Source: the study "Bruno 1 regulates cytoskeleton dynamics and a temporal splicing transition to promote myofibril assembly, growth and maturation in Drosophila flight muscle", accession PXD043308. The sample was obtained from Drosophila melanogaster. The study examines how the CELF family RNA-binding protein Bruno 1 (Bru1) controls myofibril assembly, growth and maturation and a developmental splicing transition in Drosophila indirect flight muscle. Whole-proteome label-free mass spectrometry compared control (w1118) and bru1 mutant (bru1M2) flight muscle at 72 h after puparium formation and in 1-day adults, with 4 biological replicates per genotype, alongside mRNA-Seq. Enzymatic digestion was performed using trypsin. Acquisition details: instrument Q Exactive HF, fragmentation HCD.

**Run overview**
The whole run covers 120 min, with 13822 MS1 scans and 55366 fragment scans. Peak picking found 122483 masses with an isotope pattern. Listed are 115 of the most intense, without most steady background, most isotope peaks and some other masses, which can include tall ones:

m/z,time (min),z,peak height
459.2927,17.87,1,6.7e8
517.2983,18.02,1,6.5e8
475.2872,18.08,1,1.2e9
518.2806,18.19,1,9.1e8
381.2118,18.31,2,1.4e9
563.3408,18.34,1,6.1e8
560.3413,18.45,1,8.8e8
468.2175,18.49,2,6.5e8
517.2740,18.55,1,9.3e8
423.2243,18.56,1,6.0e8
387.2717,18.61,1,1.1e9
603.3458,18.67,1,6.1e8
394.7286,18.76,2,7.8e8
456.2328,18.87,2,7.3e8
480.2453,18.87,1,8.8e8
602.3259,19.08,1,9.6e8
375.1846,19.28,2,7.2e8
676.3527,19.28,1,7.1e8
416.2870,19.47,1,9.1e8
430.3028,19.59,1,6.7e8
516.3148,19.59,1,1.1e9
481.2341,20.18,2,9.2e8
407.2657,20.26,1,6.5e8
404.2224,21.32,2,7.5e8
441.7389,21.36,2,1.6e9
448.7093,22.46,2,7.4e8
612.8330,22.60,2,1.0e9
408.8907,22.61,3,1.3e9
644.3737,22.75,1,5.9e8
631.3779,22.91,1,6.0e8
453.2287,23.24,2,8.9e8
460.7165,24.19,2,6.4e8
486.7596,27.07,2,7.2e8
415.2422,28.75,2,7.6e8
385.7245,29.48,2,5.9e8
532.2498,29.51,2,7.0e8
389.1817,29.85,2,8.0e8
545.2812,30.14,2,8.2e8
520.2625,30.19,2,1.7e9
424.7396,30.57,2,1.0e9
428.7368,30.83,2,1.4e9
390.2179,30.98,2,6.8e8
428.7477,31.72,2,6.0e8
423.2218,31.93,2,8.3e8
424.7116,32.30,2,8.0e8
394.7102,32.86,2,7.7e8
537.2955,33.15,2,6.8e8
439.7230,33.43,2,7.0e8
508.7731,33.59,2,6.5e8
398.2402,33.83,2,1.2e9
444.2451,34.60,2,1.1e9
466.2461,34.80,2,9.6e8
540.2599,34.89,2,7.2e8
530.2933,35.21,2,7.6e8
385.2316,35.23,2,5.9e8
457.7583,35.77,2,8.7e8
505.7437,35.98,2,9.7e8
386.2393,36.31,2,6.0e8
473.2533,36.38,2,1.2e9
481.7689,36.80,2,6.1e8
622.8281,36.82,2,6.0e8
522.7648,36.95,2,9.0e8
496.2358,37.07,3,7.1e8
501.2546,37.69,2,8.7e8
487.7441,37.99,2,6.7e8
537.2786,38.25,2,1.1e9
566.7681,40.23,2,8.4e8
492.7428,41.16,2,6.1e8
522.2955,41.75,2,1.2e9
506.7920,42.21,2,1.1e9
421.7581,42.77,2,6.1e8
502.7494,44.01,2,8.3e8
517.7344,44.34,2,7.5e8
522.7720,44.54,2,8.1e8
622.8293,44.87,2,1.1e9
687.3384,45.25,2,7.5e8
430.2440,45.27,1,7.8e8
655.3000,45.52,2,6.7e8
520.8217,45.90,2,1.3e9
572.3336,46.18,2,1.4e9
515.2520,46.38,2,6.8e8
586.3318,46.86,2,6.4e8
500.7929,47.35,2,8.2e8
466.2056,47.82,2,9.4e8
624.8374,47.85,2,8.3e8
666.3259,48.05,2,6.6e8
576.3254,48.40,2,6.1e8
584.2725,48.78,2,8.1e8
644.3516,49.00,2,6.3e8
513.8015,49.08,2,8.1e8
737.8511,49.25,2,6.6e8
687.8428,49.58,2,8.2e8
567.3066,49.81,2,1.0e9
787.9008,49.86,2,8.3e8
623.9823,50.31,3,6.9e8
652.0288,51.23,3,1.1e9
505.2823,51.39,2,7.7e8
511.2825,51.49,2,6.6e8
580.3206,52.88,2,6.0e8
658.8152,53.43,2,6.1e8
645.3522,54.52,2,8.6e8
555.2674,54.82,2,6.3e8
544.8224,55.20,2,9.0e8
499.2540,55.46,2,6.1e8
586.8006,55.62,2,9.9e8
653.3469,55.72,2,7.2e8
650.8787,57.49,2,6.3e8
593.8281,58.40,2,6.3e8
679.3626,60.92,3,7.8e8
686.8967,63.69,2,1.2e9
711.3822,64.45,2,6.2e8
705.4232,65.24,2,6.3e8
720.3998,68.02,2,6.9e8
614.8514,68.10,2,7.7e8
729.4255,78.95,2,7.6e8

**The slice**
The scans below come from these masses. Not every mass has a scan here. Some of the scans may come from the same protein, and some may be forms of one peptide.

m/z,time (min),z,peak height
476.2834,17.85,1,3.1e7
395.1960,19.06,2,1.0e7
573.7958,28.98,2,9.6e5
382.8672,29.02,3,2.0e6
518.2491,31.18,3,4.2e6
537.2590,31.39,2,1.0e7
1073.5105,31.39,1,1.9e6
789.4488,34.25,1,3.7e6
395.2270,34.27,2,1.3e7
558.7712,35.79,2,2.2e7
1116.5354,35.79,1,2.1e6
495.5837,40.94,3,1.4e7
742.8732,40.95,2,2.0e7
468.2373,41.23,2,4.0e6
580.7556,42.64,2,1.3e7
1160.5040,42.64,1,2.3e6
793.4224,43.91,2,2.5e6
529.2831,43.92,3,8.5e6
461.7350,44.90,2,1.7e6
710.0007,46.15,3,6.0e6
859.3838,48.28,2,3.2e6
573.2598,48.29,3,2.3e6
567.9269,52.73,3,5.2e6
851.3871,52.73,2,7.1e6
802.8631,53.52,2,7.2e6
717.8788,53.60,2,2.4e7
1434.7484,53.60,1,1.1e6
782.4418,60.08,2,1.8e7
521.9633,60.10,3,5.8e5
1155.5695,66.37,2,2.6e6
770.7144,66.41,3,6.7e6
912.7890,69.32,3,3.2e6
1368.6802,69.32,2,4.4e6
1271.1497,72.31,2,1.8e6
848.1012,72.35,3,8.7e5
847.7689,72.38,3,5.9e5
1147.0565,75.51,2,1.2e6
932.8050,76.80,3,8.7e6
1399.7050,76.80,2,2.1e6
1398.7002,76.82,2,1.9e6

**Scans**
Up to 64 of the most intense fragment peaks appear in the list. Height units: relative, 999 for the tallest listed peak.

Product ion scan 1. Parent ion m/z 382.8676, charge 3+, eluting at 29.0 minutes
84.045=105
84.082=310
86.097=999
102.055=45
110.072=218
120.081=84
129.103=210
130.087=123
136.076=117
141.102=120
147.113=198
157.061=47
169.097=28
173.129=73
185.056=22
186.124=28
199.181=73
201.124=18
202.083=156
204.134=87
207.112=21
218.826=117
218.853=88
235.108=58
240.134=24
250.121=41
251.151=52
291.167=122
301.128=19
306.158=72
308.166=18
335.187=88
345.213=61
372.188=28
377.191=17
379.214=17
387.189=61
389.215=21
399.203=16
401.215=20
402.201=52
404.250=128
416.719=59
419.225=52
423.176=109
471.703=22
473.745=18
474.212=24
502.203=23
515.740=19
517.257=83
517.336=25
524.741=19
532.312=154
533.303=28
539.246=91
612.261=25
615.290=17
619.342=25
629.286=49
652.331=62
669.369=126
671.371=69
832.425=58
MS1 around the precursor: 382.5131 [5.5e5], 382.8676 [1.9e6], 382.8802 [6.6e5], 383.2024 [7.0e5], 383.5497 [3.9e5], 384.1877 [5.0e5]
Matches: {"LSNYHLQSGK": "99%"}
Source protein: Bent, isoform I (bt, L0MN91)
Peak labels:
84.045	imm Q-NH3
84.082	imm K-NH3
86.097	imm L/I
110.072	imm H
129.103	y1-H2O
130.087	y1-NH3
136.076	imm Y
147.113	y1
173.129	a2
186.124	y2-H2O
201.124	b2
202.083	internal SN
204.134	y2
251.151	internal HL
291.167	y3
301.128	internal YH
335.187	y6^2
377.191	precursor-NH3^3
401.215	y4-H2O
402.201	y4-NH3
416.719	y7^2
419.225	y4
473.745	y8^2
502.203	internal SNYH
517.257	y9^2
532.312	y5
615.290	b5
669.369	y6
832.425	y7

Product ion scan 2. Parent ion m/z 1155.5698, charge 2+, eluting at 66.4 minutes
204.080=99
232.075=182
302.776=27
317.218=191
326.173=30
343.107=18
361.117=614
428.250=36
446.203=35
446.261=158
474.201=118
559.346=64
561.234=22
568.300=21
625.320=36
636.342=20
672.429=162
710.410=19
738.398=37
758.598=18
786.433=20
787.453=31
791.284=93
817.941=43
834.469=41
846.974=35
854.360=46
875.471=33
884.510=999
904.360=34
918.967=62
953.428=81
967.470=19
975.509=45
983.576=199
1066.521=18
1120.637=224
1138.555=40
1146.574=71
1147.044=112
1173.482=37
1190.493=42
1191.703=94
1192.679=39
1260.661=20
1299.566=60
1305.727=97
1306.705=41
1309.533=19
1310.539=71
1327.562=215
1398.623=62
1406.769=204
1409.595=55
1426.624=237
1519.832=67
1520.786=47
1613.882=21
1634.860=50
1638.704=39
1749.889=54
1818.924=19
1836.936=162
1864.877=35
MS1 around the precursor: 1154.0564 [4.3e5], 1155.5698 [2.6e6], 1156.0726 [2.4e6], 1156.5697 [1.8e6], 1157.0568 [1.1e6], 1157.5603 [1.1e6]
Matches: {"C[Carbamidomethyl]AEISDDITNAHVPDLIEGLK": "99%"}
Source protein: Bent, isoform I (bt, L0MN91)
Peak labels:
204.080	a2
232.075	b2
317.218	y3
326.173	internal PDL
343.107	b3-H2O
361.117	b3
428.250	y4-H2O
446.203	a4
446.261	y4
474.201	b4
559.346	y5
561.234	b5
568.300	internal PDLIE
625.320	internal PDLIEG
672.429	y6
787.453	y7
791.284	b7
817.941	y15^2
884.510	y8
904.360	b8
918.967	y17^2
975.509	y18^2
983.576	y9
1120.637	y10
1146.574	precursor-H2O^2
1147.044	precursor-NH3^2
1173.482	b11-NH3
1190.493	b11
1299.566	a12
1305.727	y12
1309.533	b12-H2O
1310.539	b12-NH3
1327.562	b12
1398.623	a13
1406.769	y13
1409.595	b13-NH3
1426.624	b13
1519.832	y14
1634.860	y15
1638.704	b15
1749.889	y16
1818.924	y17-H2O
1836.936	y17
1864.877	b17

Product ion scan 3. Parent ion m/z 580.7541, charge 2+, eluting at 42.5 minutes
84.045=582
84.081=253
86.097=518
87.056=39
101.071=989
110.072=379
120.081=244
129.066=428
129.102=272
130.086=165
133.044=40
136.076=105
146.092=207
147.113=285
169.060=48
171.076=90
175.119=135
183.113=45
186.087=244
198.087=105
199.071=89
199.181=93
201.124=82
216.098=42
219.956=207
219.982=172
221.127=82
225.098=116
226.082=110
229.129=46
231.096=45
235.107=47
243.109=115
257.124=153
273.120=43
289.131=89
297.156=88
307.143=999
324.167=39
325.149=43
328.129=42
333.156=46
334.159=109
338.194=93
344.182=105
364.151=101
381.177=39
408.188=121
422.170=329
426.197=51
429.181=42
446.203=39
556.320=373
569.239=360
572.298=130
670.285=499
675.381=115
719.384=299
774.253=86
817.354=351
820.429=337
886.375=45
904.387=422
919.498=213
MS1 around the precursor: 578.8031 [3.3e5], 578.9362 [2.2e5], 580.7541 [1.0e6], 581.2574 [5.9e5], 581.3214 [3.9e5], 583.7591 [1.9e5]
Matches: {"AGQSFTFDC[Carbamidomethyl]K": "99%"}
Source protein: Bent, isoform I (bt, L0MN91)
Peak labels:
84.045	imm Q-NH3
84.081	imm K-NH3
101.071	a2
120.081	imm F
129.066	b2
129.102	y1-H2O
130.086	y1-NH3
133.044	imm C(cam)
147.113	y1
186.087	internal GQ
198.087	internal QS-H2O
216.098	internal QS
229.129	a3
235.107	internal SF
257.124	b3
273.120	internal GQS
289.131	y2-H2O
307.143	y2
364.151	internal TFD
422.170	y3
569.239	y4
670.285	y5
817.354	y6
886.375	y7-H2O
904.387	y7

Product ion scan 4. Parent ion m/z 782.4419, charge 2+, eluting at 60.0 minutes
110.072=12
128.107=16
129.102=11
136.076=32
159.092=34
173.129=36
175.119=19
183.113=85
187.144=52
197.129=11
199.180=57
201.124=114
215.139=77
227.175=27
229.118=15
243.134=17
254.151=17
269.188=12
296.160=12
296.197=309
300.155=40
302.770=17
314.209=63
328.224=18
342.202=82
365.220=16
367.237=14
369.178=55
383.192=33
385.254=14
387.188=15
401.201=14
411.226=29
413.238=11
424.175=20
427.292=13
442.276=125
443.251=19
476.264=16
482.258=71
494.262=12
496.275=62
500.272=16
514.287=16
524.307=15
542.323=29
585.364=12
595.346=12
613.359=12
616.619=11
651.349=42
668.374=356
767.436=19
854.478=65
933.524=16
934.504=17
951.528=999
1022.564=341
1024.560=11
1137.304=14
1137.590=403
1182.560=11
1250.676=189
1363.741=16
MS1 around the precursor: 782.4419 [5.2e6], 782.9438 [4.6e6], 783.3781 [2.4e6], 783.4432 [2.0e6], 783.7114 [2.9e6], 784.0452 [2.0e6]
Matches: {"VTILDAPSVPEGPLR": "99%"}
Source protein: Bent, isoform I (bt, L0MN91)
Peak labels:
173.129	a2
175.119	y1
183.113	b2-H2O
187.144	internal TI-CO
197.129	internal VP
199.180	internal IL-CO
201.124	b2
215.139	internal TI
227.175	internal IL
229.118	internal LD
296.197	b3-H2O
300.155	internal LDA
314.209	b3
328.224	internal TIL
342.202	internal ILD
383.192	internal VPEG
385.254	y3
413.238	internal ILDA
427.292	b4
442.276	y4
443.251	internal TILD
476.264	y9^2
494.262	internal PEGPL
524.307	b5-H2O
542.323	b5
585.364	a6
595.346	b6-H2O
613.359	b6
651.349	y6-NH3
668.374	y6
767.436	y7
854.478	y8
933.524	y9-H2O
934.504	y9-NH3
951.528	y9
1022.564	y10
1137.590	y11
1250.676	y12
1363.741	y13

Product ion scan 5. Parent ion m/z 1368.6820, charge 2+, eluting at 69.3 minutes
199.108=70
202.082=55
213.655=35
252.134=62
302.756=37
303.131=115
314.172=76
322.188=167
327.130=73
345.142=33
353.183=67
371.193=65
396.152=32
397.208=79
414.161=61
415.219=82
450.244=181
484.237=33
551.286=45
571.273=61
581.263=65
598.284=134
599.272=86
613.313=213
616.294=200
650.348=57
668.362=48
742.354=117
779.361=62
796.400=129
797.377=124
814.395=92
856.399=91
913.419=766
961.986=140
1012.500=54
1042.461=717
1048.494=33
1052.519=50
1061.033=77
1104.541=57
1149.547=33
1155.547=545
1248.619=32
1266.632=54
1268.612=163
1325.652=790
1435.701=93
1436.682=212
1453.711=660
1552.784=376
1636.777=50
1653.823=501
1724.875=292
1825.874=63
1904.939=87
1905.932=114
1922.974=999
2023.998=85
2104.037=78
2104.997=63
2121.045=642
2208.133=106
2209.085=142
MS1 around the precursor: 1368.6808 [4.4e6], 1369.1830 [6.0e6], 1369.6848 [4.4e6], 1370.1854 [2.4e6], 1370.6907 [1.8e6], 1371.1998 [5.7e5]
Matches: {"ALETNSPTPTATVQGLIEGNEYQFR": "99%"}
Source protein: Bent, isoform I (bt, L0MN91)
Peak labels:
199.108	internal PT
202.082	internal NS
303.131	internal TNS
314.172	b3
322.188	y2
327.130	internal ETN-H2O
345.142	internal ETN
371.193	internal TPTA
397.208	b4-H2O
415.219	b4
450.244	y3
598.284	b6-H2O
599.272	b6-NH3
613.313	y4
616.294	b6
742.354	y5
797.377	b8-NH3
814.395	b8
856.399	y6
913.419	y7
961.986	y17^2
1012.500	b10
1042.461	y8
1052.519	y19-NH3^2
1061.033	y19^2
1104.541	y20^2
1155.547	y9
1266.632	b13-NH3
1268.612	y10
1325.652	y11
1435.701	y12-H2O
1436.682	y12-NH3
1453.711	y12
1552.784	y13
1636.777	y14-NH3
1653.823	y14
1724.875	y15
1904.939	y17-H2O
1905.932	y17-NH3
1922.974	y17
2023.998	y18
2104.037	y19-NH3
2121.045	y19
2208.133	y20

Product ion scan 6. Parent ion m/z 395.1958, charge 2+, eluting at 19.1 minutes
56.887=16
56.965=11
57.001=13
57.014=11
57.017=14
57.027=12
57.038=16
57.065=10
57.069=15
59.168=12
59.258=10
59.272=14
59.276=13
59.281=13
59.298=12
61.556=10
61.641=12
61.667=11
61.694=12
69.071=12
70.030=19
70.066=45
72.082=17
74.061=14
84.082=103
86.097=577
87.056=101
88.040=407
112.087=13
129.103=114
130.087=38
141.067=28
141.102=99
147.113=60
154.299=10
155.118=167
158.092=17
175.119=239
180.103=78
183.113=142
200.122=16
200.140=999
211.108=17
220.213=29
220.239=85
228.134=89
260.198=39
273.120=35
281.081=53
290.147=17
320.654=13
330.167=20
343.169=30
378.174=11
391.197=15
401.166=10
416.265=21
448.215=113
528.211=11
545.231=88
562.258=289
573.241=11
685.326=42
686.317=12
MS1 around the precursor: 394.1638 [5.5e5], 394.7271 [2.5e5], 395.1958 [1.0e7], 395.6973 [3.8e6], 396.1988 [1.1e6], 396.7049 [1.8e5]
Matches: {"NINGTDR": "98%"}
Source protein: Bent, isoform I (bt, L0MN91)
Peak labels:
74.061	imm T
86.097	imm L/I
87.056	a1
88.040	imm D
112.087	imm R-NH3
158.092	y1-NH3
175.119	y1
200.140	a2
211.108	b2-NH3
228.134	b2
273.120	y2-NH3
290.147	y2
391.197	y3
448.215	y4
545.231	y5-NH3
562.258	y5

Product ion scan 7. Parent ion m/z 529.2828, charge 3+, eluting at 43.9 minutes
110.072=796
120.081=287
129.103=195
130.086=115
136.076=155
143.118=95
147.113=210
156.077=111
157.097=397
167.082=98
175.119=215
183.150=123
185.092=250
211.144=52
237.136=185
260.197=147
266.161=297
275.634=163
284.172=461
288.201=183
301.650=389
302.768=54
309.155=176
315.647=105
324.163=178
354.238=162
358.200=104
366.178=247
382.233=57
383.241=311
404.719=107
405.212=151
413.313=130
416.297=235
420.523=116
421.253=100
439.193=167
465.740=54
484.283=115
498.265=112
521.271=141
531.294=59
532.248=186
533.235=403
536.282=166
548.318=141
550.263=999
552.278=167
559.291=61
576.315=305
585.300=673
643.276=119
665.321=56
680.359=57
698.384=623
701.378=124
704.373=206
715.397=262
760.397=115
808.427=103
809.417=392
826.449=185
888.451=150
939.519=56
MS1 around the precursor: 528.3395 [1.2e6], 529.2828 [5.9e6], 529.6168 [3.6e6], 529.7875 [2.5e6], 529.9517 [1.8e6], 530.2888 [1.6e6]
Matches: {"PSPPNGPLQISDVHK": "99%"}
Source protein: Bent, isoform I (bt, L0MN91)
Peak labels:
110.072	imm H
129.103	y1-H2O
130.086	y1-NH3
147.113	y1
157.097	a2
167.082	b2-H2O
183.150	internal PL-CO
185.092	b2
211.144	internal PL
237.136	internal VH
266.161	y2-H2O
284.172	y2
309.155	internal PPN
366.178	internal PPNG
383.241	y3
404.719	y7-H2O^2
405.212	y7-NH3^2
439.193	internal SDVH
498.265	y4
532.248	b6-H2O
533.235	b6-NH3
550.263	b6
576.315	internal PPNGPL
585.300	y5
698.384	y6
701.378	y13^2
760.397	b8
808.427	y7-H2O
809.417	y7-NH3
826.449	y7
888.451	b9
939.519	y8

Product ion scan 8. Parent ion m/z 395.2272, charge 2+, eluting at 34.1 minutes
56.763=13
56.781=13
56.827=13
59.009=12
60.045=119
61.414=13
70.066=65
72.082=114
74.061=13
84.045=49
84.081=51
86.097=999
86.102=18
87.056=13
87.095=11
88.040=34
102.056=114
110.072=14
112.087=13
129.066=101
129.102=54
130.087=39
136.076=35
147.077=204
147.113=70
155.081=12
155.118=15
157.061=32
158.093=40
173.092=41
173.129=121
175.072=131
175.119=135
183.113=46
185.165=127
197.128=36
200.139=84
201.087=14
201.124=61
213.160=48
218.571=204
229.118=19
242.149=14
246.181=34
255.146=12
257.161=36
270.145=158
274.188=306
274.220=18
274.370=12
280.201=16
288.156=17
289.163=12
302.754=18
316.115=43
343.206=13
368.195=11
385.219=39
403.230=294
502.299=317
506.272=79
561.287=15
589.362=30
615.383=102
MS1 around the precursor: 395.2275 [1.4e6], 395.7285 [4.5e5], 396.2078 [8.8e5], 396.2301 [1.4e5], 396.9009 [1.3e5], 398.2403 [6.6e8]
Matches: {"SSLVEVR": "99%"}
Source protein: Bent, isoform I (bt, L0MN91)
Peak labels:
60.045	a1
72.082	imm V
84.045	imm E-H2O
86.097	imm L/I
102.056	imm E
112.087	imm R-NH3
147.077	a2
157.061	b2-H2O
158.093	y1-NH3
173.129	internal SL-CO
175.072	b2
175.119	y1
183.113	internal SL-H2O
185.165	internal LV-CO
201.124	internal SL
213.160	internal LV
229.118	internal VE
257.161	y2-NH3
270.145	b3-H2O
274.188	y2
288.156	b3
385.219	y3-H2O
403.230	y3
502.299	y4
615.383	y5

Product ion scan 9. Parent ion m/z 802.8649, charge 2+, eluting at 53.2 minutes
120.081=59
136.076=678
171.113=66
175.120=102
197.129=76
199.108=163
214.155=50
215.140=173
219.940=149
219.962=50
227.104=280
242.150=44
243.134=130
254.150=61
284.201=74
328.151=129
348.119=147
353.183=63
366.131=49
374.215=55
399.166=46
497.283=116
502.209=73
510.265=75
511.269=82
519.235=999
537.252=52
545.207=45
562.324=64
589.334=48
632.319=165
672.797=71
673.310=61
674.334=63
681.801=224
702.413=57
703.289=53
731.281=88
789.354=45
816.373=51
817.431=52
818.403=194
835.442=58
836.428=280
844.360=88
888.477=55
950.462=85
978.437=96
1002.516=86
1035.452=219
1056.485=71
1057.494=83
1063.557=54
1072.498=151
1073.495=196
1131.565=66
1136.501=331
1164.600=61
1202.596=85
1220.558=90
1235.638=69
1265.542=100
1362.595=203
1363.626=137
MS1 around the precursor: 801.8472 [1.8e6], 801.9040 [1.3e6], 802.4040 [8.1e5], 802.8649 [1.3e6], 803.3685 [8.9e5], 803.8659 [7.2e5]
Matches: {"LEPETGC[Carbamidomethyl]WIPSC[Carbamidomethyl]R": "99%"}
Source protein: Bent, isoform I (bt, L0MN91)
Peak labels:
175.120	y1
215.140	a2
243.134	b2
328.151	internal PET
502.209	y4-NH3
519.235	y4
545.207	internal PETGC[Carbamidomethyl]
632.319	y5
672.797	y11-H2O^2
681.801	y11^2
731.281	internal PETGC[Carbamidomethyl]W
818.403	y6
978.437	y7
1035.452	y8
1136.501	y9
1265.542	y10
1362.595	y11

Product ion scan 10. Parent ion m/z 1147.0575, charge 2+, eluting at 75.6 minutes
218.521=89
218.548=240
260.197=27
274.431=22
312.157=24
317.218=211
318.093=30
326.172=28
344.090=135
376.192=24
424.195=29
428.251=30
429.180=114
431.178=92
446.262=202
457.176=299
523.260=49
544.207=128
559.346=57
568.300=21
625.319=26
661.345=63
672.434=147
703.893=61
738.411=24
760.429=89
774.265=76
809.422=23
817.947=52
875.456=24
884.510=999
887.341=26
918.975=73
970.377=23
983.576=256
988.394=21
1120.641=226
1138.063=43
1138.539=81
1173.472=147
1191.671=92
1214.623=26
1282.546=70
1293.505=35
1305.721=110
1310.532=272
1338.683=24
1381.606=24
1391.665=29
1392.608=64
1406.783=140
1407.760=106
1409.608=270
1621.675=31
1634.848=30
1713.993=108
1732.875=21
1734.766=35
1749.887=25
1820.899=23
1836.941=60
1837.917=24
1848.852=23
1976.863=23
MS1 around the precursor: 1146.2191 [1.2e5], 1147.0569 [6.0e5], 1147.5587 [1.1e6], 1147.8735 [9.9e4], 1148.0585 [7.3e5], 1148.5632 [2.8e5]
Compared with scan 2, the neutral mass is about 17.02 Da lighter. Recurring here: that scan's y10, y12, y13, y15, y15^2, y16, y17 and y17^2. Shifted by that mass: scan 2's b3 to 344.090, b4 to 457.176, b5 to 544.207, b7 to 774.265, b8 to 887.341.
Matches: {"C[Pyro-carbamidomethyl]AEISDDITNAHVPDLIEGLK": "70%"}
Source protein: Bent, isoform I (bt, L0MN91), if the peptide is right
Peak labels:
260.197	y2
312.157	internal VPD
317.218	y3
318.093	internal SDD
326.172	internal PDL
344.090	b3
424.195	internal TNAH
428.251	y4-H2O
429.180	a4
431.178	internal ISDD
446.262	y4
457.176	b4
544.207	b5
559.346	y5
568.300	internal PDLIE
625.319	internal PDLIEG
672.434	y6
703.893	y13^2
760.429	y14^2
774.265	b7
809.422	y15-NH3^2
817.947	y15^2
875.456	y16^2
884.510	y8
887.341	b8
918.975	y17^2
970.377	b9-H2O
983.576	y9
988.394	b9
1120.641	y10
1138.063	precursor-H2O^2
1138.539	precursor-NH3^2
1173.472	b11
1191.671	y11
1282.546	a12
1293.505	b12-NH3
1305.721	y12
1310.532	b12
1381.606	a13
1406.783	y13
1409.608	b13
1621.675	b15
1634.848	y15
1732.875	y16-NH3
1734.766	b16
1749.887	y16
1836.941	y17
1976.863	b18

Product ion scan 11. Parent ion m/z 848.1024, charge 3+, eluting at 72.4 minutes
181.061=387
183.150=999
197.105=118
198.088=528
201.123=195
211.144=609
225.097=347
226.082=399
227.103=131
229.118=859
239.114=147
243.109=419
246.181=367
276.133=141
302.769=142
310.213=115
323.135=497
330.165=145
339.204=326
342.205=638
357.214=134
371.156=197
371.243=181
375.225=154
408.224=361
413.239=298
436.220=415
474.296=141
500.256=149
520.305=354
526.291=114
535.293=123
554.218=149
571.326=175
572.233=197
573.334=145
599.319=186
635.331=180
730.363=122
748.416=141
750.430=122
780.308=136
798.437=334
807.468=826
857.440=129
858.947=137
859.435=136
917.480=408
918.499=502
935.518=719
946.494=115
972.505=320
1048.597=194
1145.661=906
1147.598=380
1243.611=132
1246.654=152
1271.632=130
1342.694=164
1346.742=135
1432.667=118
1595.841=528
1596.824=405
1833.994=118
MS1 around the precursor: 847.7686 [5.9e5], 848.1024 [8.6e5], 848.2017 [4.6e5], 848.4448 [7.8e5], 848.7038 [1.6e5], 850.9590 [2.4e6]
Matches: {"VELAWPEPASDGGSPIQGYIVEVK with an M+1 precursor": "99%"}
Source protein: Bent, isoform I (bt, L0MN91)
Peak labels:
201.123	a2
229.118	b2
246.181	y2
339.204	internal PIQ
342.205	b3
357.214	y3-H2O
371.156	internal PASD
375.225	y3
413.239	b4
474.296	y4
500.256	internal ELAW
571.326	a5
573.334	y10^2
599.319	b5
750.430	y6
807.468	y7
858.947	y17^2
918.499	y8-NH3
935.518	y8
1048.597	y9
1145.661	y10
1346.742	y13

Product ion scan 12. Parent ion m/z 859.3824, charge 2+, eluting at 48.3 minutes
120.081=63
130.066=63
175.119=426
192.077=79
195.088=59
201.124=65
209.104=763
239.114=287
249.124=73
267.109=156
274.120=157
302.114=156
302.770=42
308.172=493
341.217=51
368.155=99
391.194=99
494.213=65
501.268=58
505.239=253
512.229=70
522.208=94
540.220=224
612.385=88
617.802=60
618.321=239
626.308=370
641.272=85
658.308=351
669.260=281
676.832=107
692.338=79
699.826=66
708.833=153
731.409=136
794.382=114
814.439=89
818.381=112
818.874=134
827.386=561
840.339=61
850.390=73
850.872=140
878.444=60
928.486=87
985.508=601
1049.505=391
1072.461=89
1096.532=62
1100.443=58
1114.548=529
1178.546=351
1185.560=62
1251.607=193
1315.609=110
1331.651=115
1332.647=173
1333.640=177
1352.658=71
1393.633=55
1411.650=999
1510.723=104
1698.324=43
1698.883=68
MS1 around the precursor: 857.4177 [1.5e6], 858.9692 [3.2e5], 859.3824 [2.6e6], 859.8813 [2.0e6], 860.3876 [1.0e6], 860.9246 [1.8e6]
Matches: {"DWTHEGNM[Oxidation]IINTDR": "99%"}
Source protein: Bent, isoform I (bt, L0MN91)
Peak labels:
175.119	y1
274.120	a2
302.114	b2
341.217	internal IIN
368.155	internal THE
391.194	y3
505.239	y4
512.229	a4
522.208	b4-H2O
540.220	b4
618.321	y5
626.308	y11-CH4SO^2
641.272	a5
658.308	y11^2
669.260	b5
676.832	y12-CH4SO^2
699.826	y12-H2O^2
708.833	y12^2
731.409	y6
814.439	y7-CH4SO
827.386	precursor-CH4SO^2
840.339	b7
850.390	precursor-H2O^2
850.872	precursor-NH3^2
878.444	y7
928.486	y8-CH4SO
985.508	y9-CH4SO
1049.505	y9
1100.443	b9
1114.548	y10-CH4SO
1178.546	y10
1251.607	y11-CH4SO
1315.609	y11
1352.658	y12-CH4SO

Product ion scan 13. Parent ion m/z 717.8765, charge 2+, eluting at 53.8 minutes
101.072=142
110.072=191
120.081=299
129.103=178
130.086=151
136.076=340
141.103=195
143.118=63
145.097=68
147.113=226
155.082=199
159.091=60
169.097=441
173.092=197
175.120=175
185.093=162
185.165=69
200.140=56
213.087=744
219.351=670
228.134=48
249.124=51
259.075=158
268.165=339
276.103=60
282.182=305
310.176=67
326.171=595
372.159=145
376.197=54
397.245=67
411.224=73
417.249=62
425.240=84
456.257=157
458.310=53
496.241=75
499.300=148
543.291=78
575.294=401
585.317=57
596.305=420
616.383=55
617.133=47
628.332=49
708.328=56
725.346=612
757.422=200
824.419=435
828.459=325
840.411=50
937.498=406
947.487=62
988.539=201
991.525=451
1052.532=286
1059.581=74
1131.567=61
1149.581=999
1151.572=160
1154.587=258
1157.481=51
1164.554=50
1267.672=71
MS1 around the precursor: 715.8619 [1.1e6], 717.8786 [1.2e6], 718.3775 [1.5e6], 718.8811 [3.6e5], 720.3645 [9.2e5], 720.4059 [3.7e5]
Matches: {"ATIPDLVEGQTYK": "99%"}
Source protein: Bent, isoform I (bt, L0MN91)
Peak labels:
101.072	imm Q
129.103	y1-H2O
130.086	y1-NH3
136.076	imm Y
145.097	a2
147.113	y1
155.082	b2-H2O
173.092	b2
185.093	internal PD-CO
213.087	internal PD
268.165	b3-H2O
310.176	y2
326.171	internal IPD
411.224	y3
425.240	internal PDLV
575.294	y10^2
596.305	y5
708.328	y6-NH3
725.346	y6
824.419	y7
937.498	y8
1052.532	y9
1131.567	y10-H2O
1149.581	y10

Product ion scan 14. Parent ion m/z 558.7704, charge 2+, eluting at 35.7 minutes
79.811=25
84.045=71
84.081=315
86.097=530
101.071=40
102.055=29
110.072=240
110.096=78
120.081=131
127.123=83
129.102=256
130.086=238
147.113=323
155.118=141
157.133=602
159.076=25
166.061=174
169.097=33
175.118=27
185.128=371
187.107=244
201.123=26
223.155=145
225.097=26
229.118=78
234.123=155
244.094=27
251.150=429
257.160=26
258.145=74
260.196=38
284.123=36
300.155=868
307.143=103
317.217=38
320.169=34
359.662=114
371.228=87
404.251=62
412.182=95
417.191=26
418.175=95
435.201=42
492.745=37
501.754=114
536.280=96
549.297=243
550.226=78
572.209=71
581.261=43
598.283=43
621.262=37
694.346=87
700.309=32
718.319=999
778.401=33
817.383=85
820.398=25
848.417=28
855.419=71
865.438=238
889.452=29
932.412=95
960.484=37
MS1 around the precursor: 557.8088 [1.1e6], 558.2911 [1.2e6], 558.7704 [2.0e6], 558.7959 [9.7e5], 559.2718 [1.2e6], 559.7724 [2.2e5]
Matches: {"ALDVPADQC[Carbamidomethyl]K": "99%"}
Source protein: Bent, isoform I (bt, L0MN91)
Peak labels:
84.045	imm Q-NH3
84.081	imm K-NH3
86.097	imm L/I
101.071	imm Q
129.102	y1-H2O
130.086	y1-NH3
147.113	y1
157.133	a2
169.097	internal PA
185.128	b2
201.123	internal LD-CO
229.118	internal LD
244.094	internal DQ
284.123	internal PAD
300.155	b3
307.143	y2
359.662	y6^2
412.182	internal PADQ
417.191	y3-H2O
418.175	y3-NH3
435.201	y3
549.297	b6-H2O
550.226	y4
572.209	internal PADQC[Carbamidomethyl]
621.262	y5
700.309	y6-H2O
718.319	y6
817.383	y7
932.412	y8

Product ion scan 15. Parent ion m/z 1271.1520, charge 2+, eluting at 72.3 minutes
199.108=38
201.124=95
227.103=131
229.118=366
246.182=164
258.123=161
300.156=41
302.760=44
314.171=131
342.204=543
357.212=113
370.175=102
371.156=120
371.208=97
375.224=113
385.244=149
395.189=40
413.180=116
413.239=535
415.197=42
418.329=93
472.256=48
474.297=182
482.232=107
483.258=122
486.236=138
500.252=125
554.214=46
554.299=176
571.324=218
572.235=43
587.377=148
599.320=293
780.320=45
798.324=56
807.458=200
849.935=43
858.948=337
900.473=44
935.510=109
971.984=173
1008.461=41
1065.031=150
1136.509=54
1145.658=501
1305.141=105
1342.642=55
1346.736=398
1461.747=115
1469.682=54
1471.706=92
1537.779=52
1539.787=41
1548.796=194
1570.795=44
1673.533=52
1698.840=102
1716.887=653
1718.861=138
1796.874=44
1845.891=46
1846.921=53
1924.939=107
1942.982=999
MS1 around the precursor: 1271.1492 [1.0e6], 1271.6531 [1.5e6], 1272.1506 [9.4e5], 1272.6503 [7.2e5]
Matches: {"VELAWPEPASDGGSPIQGYIVEVK": "99%"}
Source protein: Bent, isoform I (bt, L0MN91)
Peak labels:
199.108	internal PE-CO
201.124	a2
227.103	internal PE
229.118	b2
246.182	y2
258.123	internal AW
314.171	internal ELA
342.204	b3
357.212	y3-H2O
371.156	internal PASD
371.208	internal LAW
375.224	y3
385.244	a4
413.180	internal WPE
413.239	b4
474.297	y4
500.252	internal ELAW
571.324	a5
587.377	y5
599.320	b5
807.458	y7
849.935	y17-H2O^2
858.948	y17^2
935.510	y8
971.984	y19^2
1065.031	y20^2
1145.658	y10
1346.736	y13
1461.747	y14
1548.796	y15
1716.887	y17
1942.982	y19

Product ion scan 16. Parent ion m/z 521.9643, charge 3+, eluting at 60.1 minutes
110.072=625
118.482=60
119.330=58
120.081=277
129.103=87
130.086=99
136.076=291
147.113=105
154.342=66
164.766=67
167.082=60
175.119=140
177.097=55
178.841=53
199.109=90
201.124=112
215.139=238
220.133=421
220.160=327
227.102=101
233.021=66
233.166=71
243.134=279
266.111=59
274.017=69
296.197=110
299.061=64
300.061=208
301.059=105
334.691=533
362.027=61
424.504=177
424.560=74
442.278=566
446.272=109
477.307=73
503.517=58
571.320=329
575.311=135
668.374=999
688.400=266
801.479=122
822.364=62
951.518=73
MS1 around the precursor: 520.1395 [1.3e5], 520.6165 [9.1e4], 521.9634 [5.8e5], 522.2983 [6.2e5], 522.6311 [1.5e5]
The same neutral mass as scan 4, in a different charge state and at about the same time. Shared peaks include that scan's b2, y1, y4, y6 and y9.
Matches: {"VTILDAPSVPEGPLR": "90%"}
Source protein: Bent, isoform I (bt, L0MN91)
Peak labels:
175.119	y1
201.124	b2
296.197	b3-H2O
334.691	y6^2
442.278	y4
571.320	y5
668.374	y6
951.518	y9

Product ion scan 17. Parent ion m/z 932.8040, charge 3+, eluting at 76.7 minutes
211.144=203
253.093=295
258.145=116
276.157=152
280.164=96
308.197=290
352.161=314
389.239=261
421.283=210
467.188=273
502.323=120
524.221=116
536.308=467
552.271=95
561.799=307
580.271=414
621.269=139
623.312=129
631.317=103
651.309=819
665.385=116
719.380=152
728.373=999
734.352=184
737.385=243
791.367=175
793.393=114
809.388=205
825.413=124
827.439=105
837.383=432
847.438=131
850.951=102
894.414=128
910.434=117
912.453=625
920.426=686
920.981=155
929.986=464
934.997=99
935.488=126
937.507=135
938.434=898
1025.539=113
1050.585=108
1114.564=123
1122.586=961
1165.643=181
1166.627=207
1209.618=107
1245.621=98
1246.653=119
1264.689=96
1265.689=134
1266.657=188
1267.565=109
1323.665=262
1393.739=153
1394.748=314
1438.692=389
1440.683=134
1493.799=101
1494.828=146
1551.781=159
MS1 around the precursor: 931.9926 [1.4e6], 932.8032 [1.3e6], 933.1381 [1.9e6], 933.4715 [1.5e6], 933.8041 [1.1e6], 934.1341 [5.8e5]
Matches: {"DHVDLAWTPPLIDGGSPISC[Carbamidomethyl]YIIEK": "99%"}
Source protein: Bent, isoform I (bt, L0MN91)
Peak labels:
211.144	internal PL
253.093	b2
258.145	y2-H2O
276.157	y2
308.197	internal PPL
352.161	b3
389.239	y3
421.283	internal PPLI
467.188	b4
502.323	y4
524.221	internal ISC[Carbamidomethyl]Y
536.308	internal PPLID
561.799	y9^2
580.271	b5
621.269	internal PISC[Carbamidomethyl]Y
623.312	b11^2
651.309	b6
665.385	y5
728.373	b13-H2O^2
734.352	internal PISC[Carbamidomethyl]YI
737.385	b13^2
809.388	a7
825.413	y6
837.383	b7
912.453	y7
920.426	b8-H2O
920.981	y17-H2O^2
929.986	y17^2
938.434	b8
1025.539	y8
1122.586	y9
1209.618	y10
1245.621	b11
1266.657	y11
1323.665	y12
1438.692	y13
1551.781	y14

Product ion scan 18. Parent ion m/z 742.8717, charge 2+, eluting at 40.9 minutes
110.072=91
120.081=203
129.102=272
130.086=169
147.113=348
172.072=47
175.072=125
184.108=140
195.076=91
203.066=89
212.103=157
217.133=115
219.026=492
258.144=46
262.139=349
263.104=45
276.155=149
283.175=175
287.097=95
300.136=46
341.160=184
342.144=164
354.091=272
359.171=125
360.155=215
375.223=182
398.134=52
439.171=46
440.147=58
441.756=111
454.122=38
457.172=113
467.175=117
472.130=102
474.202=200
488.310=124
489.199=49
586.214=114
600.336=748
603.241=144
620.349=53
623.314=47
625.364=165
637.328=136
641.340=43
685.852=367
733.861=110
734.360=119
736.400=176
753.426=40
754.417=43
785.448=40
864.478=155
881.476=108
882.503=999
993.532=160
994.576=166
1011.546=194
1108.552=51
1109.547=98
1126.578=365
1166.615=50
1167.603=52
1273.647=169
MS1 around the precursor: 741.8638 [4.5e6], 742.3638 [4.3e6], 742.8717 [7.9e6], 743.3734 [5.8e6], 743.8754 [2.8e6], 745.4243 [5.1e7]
Matches: {"NPFDEPGKPENLK": "99%"}
Source protein: Bent, isoform I (bt, L0MN91)
Peak labels:
120.081	imm F
129.102	y1-H2O
130.086	y1-NH3
147.113	y1
184.108	a2
195.076	b2-NH3
212.103	b2
263.104	internal FD
283.175	internal PGK
341.160	b3-H2O
342.144	b3-NH3
359.171	b3
360.155	internal PFD
441.756	y8^2
457.172	b4-NH3
474.202	b4
489.199	internal PFDE
586.214	b5-NH3
600.336	y5
603.241	b5
623.314	internal PGKPEN
637.328	y11^2
685.852	y12^2
733.861	precursor-H2O^2
734.360	precursor-NH3^2
785.448	y7
882.503	y8
993.532	y9-H2O
1011.546	y9
1109.547	y10-NH3
1126.578	y10
1273.647	y11

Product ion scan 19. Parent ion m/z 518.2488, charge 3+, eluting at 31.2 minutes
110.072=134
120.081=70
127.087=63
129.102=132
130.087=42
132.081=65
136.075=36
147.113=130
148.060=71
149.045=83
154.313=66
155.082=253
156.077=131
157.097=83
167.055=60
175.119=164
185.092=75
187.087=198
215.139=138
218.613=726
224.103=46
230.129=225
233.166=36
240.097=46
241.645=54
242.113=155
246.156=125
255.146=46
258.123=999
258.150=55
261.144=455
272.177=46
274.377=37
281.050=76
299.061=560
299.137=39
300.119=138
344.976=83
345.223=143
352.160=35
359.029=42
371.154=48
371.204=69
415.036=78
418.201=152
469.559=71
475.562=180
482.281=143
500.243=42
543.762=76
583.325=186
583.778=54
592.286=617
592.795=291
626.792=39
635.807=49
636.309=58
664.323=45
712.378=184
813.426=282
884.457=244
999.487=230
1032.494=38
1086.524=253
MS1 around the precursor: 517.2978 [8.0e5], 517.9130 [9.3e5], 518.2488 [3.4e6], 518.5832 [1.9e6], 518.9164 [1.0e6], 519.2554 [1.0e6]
Matches: {"AGPGSPSDATETHVAR": "99%"}
Source protein: Bent, isoform I (bt, L0MN91)
Peak labels:
110.072	imm H
175.119	y1
224.103	internal PGS-H2O
241.645	y4^2
242.113	internal PGS
246.156	y2
299.137	internal GPGS
300.119	internal PSD
345.223	y3
352.160	b5-H2O
371.154	internal PSDA
475.562	y14^3
482.281	y4
500.243	y9^2
543.762	y10^2
583.325	y5
583.778	y11-NH3^2
592.286	y11^2
626.792	y12-H2O^2
635.807	y12^2
636.309	y12^2 M+1
664.323	y13^2
712.378	y6
813.426	y7
884.457	y8
999.487	y9
1086.524	y10

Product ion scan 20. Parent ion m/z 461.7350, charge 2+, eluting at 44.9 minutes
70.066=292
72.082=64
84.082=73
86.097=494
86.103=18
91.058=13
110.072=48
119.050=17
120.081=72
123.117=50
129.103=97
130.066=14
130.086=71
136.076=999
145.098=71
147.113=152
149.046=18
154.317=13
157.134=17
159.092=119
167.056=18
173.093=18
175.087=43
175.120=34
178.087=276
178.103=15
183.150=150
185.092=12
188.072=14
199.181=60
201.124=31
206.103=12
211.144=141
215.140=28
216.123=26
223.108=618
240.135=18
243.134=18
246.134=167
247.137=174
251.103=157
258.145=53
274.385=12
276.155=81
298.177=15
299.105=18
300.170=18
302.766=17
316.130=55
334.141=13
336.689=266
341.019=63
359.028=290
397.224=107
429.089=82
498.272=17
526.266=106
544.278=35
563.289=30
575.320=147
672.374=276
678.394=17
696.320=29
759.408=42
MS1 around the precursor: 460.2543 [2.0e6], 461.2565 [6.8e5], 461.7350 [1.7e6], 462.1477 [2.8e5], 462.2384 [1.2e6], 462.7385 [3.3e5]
Matches: {"YSPLWEK": "90%"}
Source protein: Bent, isoform I (bt, L0MN91)
Peak labels:
70.066	imm P
84.082	imm K-NH3
86.097	imm L/I
129.103	y1-H2O
130.086	y1-NH3
136.076	imm Y
147.113	y1
159.092	imm W
183.150	internal PL-CO
185.092	internal SP
211.144	internal PL
223.108	a2
251.103	b2
258.145	y2-H2O
276.155	y2
298.177	internal SPL
300.170	internal LW
316.130	internal WE
336.689	y5^2
397.224	internal PLW
526.266	internal PLWE
575.320	y4
672.374	y5
759.408	y6

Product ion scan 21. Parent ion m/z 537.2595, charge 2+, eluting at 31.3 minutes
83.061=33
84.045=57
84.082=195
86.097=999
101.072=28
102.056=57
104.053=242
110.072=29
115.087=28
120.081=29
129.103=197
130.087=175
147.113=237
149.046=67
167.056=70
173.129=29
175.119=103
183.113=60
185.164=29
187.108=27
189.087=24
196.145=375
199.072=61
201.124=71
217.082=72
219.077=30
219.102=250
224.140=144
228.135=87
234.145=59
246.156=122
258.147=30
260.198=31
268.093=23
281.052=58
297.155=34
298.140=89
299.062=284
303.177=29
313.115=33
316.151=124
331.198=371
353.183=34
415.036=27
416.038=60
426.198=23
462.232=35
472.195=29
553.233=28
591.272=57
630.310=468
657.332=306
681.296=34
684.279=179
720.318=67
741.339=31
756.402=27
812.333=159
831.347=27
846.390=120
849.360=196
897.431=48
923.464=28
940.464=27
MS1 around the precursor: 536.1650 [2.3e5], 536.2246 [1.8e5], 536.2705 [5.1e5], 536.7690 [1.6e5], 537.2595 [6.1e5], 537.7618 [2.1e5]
Matches: {"GGLSEPSDPSK": "99%"}
Source protein: Bent, isoform I (bt, L0MN91)
Peak labels:
84.045	imm E-H2O
84.082	imm K-NH3
86.097	imm L/I
102.056	imm E
129.103	y1-H2O
130.087	y1-NH3
147.113	y1
228.135	b3
234.145	y2
258.147	internal GLS
297.155	b4-H2O
331.198	y3
426.198	b5-H2O
630.310	y6
741.339	y7-H2O
846.390	y8

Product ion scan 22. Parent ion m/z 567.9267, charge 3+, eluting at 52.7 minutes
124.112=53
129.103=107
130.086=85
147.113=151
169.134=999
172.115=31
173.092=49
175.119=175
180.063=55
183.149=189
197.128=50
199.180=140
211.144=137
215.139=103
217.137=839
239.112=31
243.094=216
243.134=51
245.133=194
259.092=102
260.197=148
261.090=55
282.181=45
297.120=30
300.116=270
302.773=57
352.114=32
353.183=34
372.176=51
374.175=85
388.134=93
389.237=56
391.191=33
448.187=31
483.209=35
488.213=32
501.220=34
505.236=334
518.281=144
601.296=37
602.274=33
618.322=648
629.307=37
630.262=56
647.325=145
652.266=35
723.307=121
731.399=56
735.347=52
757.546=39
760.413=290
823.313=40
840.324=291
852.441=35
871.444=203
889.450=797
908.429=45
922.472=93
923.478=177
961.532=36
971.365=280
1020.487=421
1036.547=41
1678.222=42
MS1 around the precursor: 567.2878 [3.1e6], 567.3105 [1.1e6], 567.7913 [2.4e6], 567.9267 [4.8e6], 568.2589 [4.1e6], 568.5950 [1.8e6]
Against scan 12, this peptide measures about 15.99 Da lighter. Shared peaks include scan 12's b7, y1, y3, y4, y5 and y6.
Matches: {"DWTHEGNMIINTDR": "90%"}
Source protein: Bent, isoform I (bt, L0MN91)
Peak labels:
175.119	y1
391.191	y3
488.213	y4-NH3
505.236	y4
601.296	y5-NH3
618.322	y5
731.399	y6
840.324	b7
971.365	b8
Apparently also in the isolation window: IMELEEELK, charge 2, m/z 567.29; its peaks: y1 147.113, b2 245.133, y2 260.197, b3 374.175, y3 389.237, y4 518.281, y5 647.325, y7 889.450, y8 1020.487

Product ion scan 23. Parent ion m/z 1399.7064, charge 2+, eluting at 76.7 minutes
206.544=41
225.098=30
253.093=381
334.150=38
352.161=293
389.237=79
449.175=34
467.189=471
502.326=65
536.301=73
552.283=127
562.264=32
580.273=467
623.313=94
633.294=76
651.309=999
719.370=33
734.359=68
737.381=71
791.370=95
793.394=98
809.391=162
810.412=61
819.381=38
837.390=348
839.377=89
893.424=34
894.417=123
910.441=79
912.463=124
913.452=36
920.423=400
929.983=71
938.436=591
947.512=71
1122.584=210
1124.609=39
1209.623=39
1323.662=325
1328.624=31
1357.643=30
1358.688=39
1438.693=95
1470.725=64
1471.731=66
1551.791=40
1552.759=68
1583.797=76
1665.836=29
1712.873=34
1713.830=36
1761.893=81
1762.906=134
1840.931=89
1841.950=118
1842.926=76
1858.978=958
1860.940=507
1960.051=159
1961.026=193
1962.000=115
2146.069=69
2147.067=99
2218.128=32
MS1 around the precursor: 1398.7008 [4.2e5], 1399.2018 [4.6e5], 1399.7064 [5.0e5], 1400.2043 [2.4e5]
Matches: {"DHVDLAWTPPLIDGGSPISC[Carbamidomethyl]YIIEK with an M+2 precursor": "99%"}
Source protein: Bent, isoform I (bt, L0MN91)
Peak labels:
225.098	a2
253.093	b2
334.150	b3-H2O
352.161	b3
389.237	y3
449.175	b4-H2O
467.189	b4
502.326	y4
562.264	b5-H2O
580.273	b5
623.313	a6
633.294	b6-H2O
651.309	b6
734.359	internal PISC[Carbamidomethyl]YI
737.381	b13^2
809.391	a7
819.381	b7-H2O
837.390	b7
910.441	a8
912.463	y7
920.423	b8-H2O
929.983	y17^2
938.436	b8
1122.584	y9
1209.623	y10
1323.662	y12
1358.688	b12
1438.693	y13
1551.791	y14
1761.893	y16
1762.906	y16 M+1
1840.931	y17-H2O
1841.950	y17-NH3
1858.978	y17
2146.069	y19
2147.067	y19 M+1

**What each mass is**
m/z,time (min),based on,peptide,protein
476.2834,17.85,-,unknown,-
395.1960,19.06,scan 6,NINGTDR,"Bent, isoform I (L0MN91)"
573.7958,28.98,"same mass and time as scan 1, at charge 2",LSNYHLQSGK,"Bent, isoform I (L0MN91)"
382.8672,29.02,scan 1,LSNYHLQSGK,"Bent, isoform I (L0MN91)"
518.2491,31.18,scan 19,AGPGSPSDATETHVAR,"Bent, isoform I (L0MN91)"
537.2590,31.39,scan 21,GGLSEPSDPSK,"Bent, isoform I (L0MN91)"
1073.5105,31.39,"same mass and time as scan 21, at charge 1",GGLSEPSDPSK,"Bent, isoform I (L0MN91)"
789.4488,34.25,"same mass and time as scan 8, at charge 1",SSLVEVR,"Bent, isoform I (L0MN91)"
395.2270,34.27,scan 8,SSLVEVR,"Bent, isoform I (L0MN91)"
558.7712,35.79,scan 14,ALDVPADQC[Carbamidomethyl]K,"Bent, isoform I (L0MN91)"
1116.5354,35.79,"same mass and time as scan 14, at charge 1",ALDVPADQC[Carbamidomethyl]K,"Bent, isoform I (L0MN91)"
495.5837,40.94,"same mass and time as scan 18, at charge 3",NPFDEPGKPENLK,"Bent, isoform I (L0MN91)"
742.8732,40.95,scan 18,NPFDEPGKPENLK,"Bent, isoform I (L0MN91)"
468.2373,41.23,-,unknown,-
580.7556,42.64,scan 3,AGQSFTFDC[Carbamidomethyl]K,"Bent, isoform I (L0MN91)"
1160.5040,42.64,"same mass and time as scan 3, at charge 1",AGQSFTFDC[Carbamidomethyl]K,"Bent, isoform I (L0MN91)"
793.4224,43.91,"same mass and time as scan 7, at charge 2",PSPPNGPLQISDVHK,"Bent, isoform I (L0MN91)"
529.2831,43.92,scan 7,PSPPNGPLQISDVHK,"Bent, isoform I (L0MN91)"
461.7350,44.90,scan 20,YSPLWEK,"Bent, isoform I (L0MN91)"
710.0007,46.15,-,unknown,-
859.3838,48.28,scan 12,DWTHEGNM[Oxidation]IINTDR,"Bent, isoform I (L0MN91)"
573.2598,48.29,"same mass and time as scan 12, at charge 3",DWTHEGNM[Oxidation]IINTDR,"Bent, isoform I (L0MN91)"
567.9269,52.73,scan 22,DWTHEGNMIINTDR,"Bent, isoform I (L0MN91)"
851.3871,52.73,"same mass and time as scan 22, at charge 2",DWTHEGNMIINTDR,"Bent, isoform I (L0MN91)"
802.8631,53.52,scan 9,LEPETGC[Carbamidomethyl]WIPSC[Carbamidomethyl]R,"Bent, isoform I (L0MN91)"
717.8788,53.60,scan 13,ATIPDLVEGQTYK,"Bent, isoform I (L0MN91)"
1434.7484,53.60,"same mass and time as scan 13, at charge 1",ATIPDLVEGQTYK,"Bent, isoform I (L0MN91)"
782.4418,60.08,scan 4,VTILDAPSVPEGPLR,"Bent, isoform I (L0MN91)"
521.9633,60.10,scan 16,VTILDAPSVPEGPLR,"Bent, isoform I (L0MN91)"
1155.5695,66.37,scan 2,C[Carbamidomethyl]AEISDDITNAHVPDLIEGLK,"Bent, isoform I (L0MN91)"
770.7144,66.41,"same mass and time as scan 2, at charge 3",C[Carbamidomethyl]AEISDDITNAHVPDLIEGLK,"Bent, isoform I (L0MN91)"
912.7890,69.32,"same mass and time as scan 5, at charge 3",ALETNSPTPTATVQGLIEGNEYQFR,"Bent, isoform I (L0MN91)"
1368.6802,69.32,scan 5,ALETNSPTPTATVQGLIEGNEYQFR,"Bent, isoform I (L0MN91)"
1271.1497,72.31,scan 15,VELAWPEPASDGGSPIQGYIVEVK,"Bent, isoform I (L0MN91)"
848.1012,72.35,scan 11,VELAWPEPASDGGSPIQGYIVEVK with an M+1 precursor,"Bent, isoform I (L0MN91)"
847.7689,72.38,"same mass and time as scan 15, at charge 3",VELAWPEPASDGGSPIQGYIVEVK,"Bent, isoform I (L0MN91)"
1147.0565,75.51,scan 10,C[Pyro-carbamidomethyl]AEISDDITNAHVPDLIEGLK (uncertain),"Bent, isoform I (L0MN91), if the peptide is right"
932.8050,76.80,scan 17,DHVDLAWTPPLIDGGSPISC[Carbamidomethyl]YIIEK,"Bent, isoform I (L0MN91)"
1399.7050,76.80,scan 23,DHVDLAWTPPLIDGGSPISC[Carbamidomethyl]YIIEK with an M+2 precursor,"Bent, isoform I (L0MN91)"
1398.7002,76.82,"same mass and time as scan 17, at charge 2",DHVDLAWTPPLIDGGSPISC[Carbamidomethyl]YIIEK,"Bent, isoform I (L0MN91)"

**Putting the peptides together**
- Scans 1, 2, 3, 4, 5, 6, 7, 8, 9, 11, 12, 13, 14, 15, 16, 17, 18, 19, 20, 21, 22 and 23: 18 peptides of Bent, isoform I (bt, L0MN91). These scans cover residues 4533-4556, 4559-4590, 4597-4607, 4654-4663, 4712-4726, 4752-4764, 4807-4819, 4826-4850, 4860-4882, 4917-4923, 4926-4935, 5157-5177, 5188-5203, 5242-5255, 5286-5292 and 5297-5311 of its 8866 residues. Scan 10 may belong here too.